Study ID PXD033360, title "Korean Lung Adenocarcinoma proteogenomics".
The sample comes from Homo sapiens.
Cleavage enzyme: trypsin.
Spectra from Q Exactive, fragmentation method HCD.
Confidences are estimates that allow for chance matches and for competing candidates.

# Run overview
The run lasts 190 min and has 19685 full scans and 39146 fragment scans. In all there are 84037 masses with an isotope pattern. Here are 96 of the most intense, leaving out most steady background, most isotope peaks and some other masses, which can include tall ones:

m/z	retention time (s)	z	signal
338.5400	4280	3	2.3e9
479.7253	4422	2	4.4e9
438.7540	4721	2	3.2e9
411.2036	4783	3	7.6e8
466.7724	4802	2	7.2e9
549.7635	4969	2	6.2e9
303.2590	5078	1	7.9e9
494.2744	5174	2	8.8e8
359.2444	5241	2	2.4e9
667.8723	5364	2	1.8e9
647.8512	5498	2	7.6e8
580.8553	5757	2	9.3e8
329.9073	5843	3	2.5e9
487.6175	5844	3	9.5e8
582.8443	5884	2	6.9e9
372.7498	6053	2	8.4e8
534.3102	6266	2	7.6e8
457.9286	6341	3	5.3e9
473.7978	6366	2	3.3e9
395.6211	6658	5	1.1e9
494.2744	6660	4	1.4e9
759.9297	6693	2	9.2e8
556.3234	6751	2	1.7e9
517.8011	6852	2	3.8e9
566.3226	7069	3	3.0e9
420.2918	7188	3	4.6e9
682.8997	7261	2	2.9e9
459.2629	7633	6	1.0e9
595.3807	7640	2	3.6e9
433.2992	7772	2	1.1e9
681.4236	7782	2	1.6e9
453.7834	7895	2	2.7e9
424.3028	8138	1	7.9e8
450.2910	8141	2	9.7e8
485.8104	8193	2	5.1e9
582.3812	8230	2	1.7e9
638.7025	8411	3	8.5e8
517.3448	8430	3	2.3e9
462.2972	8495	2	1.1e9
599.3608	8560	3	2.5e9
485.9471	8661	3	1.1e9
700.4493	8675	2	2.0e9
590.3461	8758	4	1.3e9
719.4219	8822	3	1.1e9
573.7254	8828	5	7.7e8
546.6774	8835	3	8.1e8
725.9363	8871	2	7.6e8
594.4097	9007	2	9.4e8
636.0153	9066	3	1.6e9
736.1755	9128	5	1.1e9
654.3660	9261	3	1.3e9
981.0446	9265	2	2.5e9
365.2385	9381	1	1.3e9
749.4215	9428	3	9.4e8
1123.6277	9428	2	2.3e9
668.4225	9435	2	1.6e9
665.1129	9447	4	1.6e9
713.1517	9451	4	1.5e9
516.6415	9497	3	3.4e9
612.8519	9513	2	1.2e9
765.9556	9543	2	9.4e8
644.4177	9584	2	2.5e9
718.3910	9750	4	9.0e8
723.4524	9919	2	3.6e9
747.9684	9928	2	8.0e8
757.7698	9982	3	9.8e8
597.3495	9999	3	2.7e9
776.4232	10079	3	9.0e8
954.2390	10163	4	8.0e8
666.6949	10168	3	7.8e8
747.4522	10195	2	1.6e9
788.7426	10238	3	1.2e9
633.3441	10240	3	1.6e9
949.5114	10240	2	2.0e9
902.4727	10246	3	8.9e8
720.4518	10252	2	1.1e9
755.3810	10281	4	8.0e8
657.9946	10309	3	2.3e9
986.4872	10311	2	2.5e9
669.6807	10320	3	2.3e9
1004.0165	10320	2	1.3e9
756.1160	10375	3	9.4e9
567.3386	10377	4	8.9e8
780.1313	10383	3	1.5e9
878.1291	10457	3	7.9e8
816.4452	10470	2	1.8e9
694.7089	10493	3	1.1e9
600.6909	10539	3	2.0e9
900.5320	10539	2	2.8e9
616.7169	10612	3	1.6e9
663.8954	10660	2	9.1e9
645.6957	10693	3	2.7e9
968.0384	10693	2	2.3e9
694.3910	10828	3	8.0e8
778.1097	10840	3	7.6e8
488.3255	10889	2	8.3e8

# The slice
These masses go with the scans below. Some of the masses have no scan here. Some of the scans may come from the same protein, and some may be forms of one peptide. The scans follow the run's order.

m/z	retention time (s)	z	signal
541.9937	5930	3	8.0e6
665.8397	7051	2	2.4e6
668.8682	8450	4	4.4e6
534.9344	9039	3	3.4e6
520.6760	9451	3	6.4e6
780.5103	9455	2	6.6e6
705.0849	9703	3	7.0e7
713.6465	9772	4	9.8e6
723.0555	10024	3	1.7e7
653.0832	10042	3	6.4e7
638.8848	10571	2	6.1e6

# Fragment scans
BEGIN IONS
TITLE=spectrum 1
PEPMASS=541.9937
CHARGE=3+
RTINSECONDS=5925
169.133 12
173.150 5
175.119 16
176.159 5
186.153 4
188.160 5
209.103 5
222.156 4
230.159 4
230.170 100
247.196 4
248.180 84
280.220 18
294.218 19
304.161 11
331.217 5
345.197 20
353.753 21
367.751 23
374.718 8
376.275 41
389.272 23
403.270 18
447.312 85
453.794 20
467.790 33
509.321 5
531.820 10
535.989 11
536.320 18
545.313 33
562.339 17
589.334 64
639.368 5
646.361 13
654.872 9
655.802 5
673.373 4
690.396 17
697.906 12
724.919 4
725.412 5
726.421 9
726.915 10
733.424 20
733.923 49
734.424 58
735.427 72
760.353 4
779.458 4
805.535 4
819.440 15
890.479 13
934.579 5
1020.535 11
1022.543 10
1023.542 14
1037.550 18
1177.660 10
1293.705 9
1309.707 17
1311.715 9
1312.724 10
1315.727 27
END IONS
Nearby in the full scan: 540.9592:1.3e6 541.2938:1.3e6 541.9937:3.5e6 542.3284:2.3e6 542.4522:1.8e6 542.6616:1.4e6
Peptide call: (+229.16)-K(+229.16)FAEQDAK(+229.16), firm
Peak annotations:
376.275  y1
447.312  y2
562.339  y3
690.396  y4
819.440  y5
890.479  y6
1037.550  y7
294.218  b1^2
367.751  b2^2
805.535  b3
403.270  b3^2
934.579  b4
467.790  b4^2
531.820  b5^2
1177.660  b6
589.334  b6^2
545.313  y3-NH3
673.373  y4-NH3
535.989  prec-H2O^3
536.320  prec-NH3^3
230.170  tag ion

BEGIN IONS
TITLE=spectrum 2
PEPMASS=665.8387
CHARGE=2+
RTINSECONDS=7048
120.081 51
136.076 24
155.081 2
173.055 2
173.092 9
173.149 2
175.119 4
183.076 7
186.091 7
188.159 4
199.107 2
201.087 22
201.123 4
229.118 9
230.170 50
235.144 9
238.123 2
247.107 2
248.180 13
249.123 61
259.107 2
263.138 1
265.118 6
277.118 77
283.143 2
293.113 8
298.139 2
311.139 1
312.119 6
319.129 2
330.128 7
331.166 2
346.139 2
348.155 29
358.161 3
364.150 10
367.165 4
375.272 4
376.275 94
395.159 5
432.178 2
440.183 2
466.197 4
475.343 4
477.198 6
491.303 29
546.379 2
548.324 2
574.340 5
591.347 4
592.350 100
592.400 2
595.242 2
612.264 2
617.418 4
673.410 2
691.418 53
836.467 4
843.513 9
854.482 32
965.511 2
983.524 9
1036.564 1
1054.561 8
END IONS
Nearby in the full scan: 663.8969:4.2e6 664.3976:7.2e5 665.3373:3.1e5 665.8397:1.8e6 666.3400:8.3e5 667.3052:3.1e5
Peptide call: FEAEYVTDK(+229.16), firm
Peak annotations:
376.275  y1
491.303  y2
592.350  y3
691.418  y4
854.482  y5
983.524  y6
1054.561  y7
277.118  b2
348.155  b3
477.198  b4
574.340  y3-H2O
673.410  y4-H2O
836.467  y5-H2O
965.511  y6-H2O
259.107  b2-H2O
249.123  a2
173.092  EA-CO internal
183.076  EA-H2O internal
201.087  EA internal
201.123  VT internal
235.144  YV-CO internal
263.138  YV internal
265.118  EY-CO internal
293.113  EY internal
312.119  EAE-H2O internal
330.128  EAE internal
346.139  AEY-H2O internal
364.150  AEY internal
120.081  imm F
136.076  imm Y
230.170  tag ion

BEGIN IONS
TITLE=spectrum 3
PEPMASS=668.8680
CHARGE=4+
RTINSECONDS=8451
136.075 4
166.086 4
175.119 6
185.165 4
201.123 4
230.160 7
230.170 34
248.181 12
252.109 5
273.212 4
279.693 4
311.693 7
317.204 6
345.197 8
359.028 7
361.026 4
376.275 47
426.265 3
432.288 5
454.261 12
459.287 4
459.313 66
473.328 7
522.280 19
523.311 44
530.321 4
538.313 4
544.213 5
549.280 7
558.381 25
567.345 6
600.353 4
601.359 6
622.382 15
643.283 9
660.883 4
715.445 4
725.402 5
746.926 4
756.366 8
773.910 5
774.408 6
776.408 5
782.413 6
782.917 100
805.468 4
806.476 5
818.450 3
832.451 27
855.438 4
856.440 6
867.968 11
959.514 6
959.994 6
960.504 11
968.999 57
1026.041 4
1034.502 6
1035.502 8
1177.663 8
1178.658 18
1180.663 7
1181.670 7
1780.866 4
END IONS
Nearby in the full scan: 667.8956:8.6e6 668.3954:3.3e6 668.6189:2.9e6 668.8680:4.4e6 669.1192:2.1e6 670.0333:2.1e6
Peptide call: (+229.16)-SHIQQLRVEEDVASDLVM(+15.99)K(+229.16) picked at isotope +1, firm
Peak annotations:
376.275  y1
523.311  y2
622.382  y3
311.693  y3^2
317.204  b1
454.261  b2
567.345  b3
660.883  b9^2
725.402  b10^2
782.917  b11^2
522.280  b11^3
832.451  b12^2
867.968  b13^2
968.999  b15^2
459.313  y2-CH4SO
558.381  y3-CH4SO
279.693  y3-CH4SO^2
538.313  b7-NH3^2
773.910  b11-H2O^2
774.408  b11-NH3^2
959.994  b15-H2O^2
426.265  a2
230.170  tag ion
960.504  b15-H2O^2 isotope

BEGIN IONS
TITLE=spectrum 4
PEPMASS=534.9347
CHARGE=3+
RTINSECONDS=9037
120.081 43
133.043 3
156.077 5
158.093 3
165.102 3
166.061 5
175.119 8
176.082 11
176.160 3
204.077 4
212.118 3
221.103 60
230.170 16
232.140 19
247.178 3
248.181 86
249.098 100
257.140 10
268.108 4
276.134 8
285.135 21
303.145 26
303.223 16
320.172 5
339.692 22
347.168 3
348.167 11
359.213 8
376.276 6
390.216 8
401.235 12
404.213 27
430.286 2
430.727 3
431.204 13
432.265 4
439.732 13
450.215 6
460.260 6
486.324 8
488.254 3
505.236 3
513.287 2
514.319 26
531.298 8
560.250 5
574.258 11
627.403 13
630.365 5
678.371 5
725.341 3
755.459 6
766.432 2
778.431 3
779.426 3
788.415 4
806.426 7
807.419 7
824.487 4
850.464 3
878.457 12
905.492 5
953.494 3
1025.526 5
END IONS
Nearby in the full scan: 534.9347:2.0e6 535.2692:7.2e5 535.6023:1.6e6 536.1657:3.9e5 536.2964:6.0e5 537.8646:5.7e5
Peptide call: (+229.16)-Q(-17.03)HVTEAFQFHF, tentative
Peak annotations:
303.145  y2
450.215  y3
725.341  y5
678.371  b4
339.692  b4^2
807.419  b5
404.213  b5^2
878.457  b6
439.732  b6^2
1025.526  b7
285.135  y2-H2O
430.727  b6-H2O^2
779.426  a5
850.464  a6
347.168  AFQ internal
120.081  imm F
230.170  tag ion

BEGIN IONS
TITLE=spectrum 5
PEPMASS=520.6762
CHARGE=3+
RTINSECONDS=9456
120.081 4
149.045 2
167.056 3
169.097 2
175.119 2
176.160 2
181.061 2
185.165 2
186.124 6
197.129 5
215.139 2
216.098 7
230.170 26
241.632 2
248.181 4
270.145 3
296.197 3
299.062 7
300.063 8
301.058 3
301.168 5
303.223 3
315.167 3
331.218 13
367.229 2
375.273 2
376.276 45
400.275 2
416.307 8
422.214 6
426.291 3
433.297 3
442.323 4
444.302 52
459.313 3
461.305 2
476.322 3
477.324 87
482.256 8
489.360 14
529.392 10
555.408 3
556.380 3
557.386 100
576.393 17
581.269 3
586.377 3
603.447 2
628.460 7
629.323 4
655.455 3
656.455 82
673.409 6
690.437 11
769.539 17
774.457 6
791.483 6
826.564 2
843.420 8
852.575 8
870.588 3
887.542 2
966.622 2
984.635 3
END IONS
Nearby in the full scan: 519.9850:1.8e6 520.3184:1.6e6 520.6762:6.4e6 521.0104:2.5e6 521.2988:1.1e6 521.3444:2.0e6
Peptide call: (+229.16)-TLIVLTNVTK(+229.16), firm
Peak annotations:
376.276  y1
477.324  y2
576.393  y3
690.437  y4
791.483  y5
331.218  b1
444.302  b2
557.386  b3
656.455  b4
769.539  b5
870.588  b6
984.635  b7
459.313  y2-H2O
673.409  y4-NH3
774.457  y5-NH3
887.542  y6-NH3
426.291  b2-H2O
852.575  b6-H2O
966.622  b7-H2O
303.223  a1
416.307  a2
529.392  a3
628.460  a4
197.129  LT-H2O internal
215.139  LT internal
216.098  TN internal
315.167  TNV internal
230.170  tag ion

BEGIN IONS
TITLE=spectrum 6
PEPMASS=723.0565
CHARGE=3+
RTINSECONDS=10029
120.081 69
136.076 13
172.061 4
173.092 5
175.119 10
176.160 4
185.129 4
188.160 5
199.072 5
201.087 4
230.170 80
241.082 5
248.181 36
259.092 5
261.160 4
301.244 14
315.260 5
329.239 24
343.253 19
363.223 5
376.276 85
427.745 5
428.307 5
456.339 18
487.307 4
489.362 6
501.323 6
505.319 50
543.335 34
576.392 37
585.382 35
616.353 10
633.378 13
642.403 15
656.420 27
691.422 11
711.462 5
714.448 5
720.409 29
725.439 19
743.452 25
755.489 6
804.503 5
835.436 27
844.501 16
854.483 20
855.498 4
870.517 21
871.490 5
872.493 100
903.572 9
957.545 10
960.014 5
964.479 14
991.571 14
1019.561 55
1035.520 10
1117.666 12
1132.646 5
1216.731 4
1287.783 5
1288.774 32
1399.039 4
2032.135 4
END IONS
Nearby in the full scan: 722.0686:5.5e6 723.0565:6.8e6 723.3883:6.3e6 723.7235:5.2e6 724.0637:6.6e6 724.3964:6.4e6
Peptide call: (+229.16)-LLEASEFLAEDSQEK(+229.16), firm
Peak annotations:
376.276  y1
505.319  y2
633.378  y3
720.409  y4
835.436  y5
964.479  y6
1035.520  y7
343.253  b1
456.339  b2
585.382  b3
656.420  b4
743.452  b5
872.493  b6
1019.561  b7
1132.646  b8
487.307  y2-H2O
616.353  y3-NH3
725.439  b5-H2O
854.483  b6-H2O
315.260  a1
844.501  a6
991.571  a7
173.092  EA-CO internal
185.129  LA internal
201.087  EA internal
261.160  FL internal
120.081  imm F
230.170  tag ion

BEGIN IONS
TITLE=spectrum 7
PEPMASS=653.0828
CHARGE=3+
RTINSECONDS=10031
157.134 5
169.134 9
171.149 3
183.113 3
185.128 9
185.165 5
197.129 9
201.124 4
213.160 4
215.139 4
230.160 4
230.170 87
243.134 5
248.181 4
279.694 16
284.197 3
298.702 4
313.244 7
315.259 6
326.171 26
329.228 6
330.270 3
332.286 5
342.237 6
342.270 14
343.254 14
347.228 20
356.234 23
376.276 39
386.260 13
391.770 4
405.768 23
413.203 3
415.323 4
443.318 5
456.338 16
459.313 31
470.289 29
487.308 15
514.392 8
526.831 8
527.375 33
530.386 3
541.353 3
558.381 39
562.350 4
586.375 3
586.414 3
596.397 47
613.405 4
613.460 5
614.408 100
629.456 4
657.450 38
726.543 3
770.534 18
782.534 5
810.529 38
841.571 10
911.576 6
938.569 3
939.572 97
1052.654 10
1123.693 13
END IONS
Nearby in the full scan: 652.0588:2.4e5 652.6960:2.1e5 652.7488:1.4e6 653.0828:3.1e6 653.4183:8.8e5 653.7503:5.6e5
Peptide call: (+229.16)-ILASPVELALVVM(+15.99)K(+229.16), good
Peak annotations:
376.276  y1
343.254  b1
456.338  b2
527.375  b3
614.408  b4
810.529  b6
939.572  b7
1052.654  b8
1123.693  b9
459.313  y2-CH4SO
558.381  y3-CH4SO
657.450  y4-CH4SO
770.534  y5-CH4SO
841.571  y6-CH4SO
596.397  b4-H2O
315.259  a1
586.414  a4
782.534  a6
911.576  a7
157.134  LA-CO internal
169.134  PV-CO internal
185.128  LA internal
185.165  LV-CO internal
197.129  PV internal
213.160  LV internal
215.139  EL-CO internal
243.134  EL internal
284.197  ALV internal
326.171  PVE internal
413.203  SPVE internal
230.170  tag ion

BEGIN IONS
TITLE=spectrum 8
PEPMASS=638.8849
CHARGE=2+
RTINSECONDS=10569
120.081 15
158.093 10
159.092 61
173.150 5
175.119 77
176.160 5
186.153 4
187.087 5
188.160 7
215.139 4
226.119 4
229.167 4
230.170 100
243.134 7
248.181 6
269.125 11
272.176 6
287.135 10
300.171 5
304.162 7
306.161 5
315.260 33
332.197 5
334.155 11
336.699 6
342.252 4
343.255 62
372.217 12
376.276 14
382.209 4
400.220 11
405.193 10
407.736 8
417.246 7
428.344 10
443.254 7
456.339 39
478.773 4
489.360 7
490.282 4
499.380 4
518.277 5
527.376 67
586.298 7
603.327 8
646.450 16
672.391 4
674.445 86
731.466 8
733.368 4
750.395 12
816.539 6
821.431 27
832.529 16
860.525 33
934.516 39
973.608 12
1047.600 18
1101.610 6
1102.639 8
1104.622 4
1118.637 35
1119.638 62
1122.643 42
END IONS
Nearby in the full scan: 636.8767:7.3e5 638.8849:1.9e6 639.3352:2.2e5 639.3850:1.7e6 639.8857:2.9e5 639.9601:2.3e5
Peptide call: (+229.16)-LIAFWLER, firm
Peak annotations:
175.119  y1
304.162  y2
417.246  y3
603.327  y4
750.395  y5
821.431  y6
934.516  y7
343.255  b1
456.339  b2
527.376  b3
674.445  b4
860.525  b5
973.608  b6
158.093  y1-NH3
287.135  y2-NH3
400.220  y3-NH3
586.298  y4-NH3
733.368  y5-NH3
315.260  a1
428.344  a2
499.380  a3
646.450  a4
832.529  a5
215.139  LE-CO internal
243.134  LE internal
272.176  WL-CO internal
300.171  WL internal
306.161  FW-CO internal
332.197  IAF internal
334.155  FW internal
405.193  AFW internal
518.277  IAFW internal
120.081  imm F
159.092  imm W
230.170  tag ion

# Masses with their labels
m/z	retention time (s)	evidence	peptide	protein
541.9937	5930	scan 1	(+229.16)-K(+229.16)FAEQDAK(+229.16)	FKBP5
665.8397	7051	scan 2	FEAEYVTDK(+229.16)	MOSPD2
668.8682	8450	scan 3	(+229.16)-SHIQQLRVEEDVASDLVM(+15.99)K(+229.16) picked at isotope +1	UGGT1
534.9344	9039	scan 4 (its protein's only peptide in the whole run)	(+229.16)-Q(-17.03)HVTEAFQFHF (uncertain)	PHGDH, if the peptide is right (rests on one peptide)
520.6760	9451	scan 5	(+229.16)-TLIVLTNVTK(+229.16)	MOSPD2
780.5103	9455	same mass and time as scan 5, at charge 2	(+229.16)-TLIVLTNVTK(+229.16)	MOSPD2
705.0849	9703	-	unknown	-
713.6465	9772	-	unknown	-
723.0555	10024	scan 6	(+229.16)-LLEASEFLAEDSQEK(+229.16)	UGGT1
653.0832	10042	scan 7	(+229.16)-ILASPVELALVVM(+15.99)K(+229.16)	UGGT1
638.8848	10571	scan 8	(+229.16)-LIAFWLER	MOSPD2

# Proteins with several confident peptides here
- Scans 2, 5 and 8: 3 peptides of Motile sperm domain-containing protein 2 (MOSPD2, Q8NHP6). These scans cover residues 20-28, 128-135 and 348-357 of its 518 residues.
- Scans 3, 6 and 7: 3 peptides of UDP-glucose:glycoprotein glucosyltransferase 1 (UGGT1, Q9NYU2). These scans cover residues 61-75, 334-347 and 931-949 of its 1555 residues.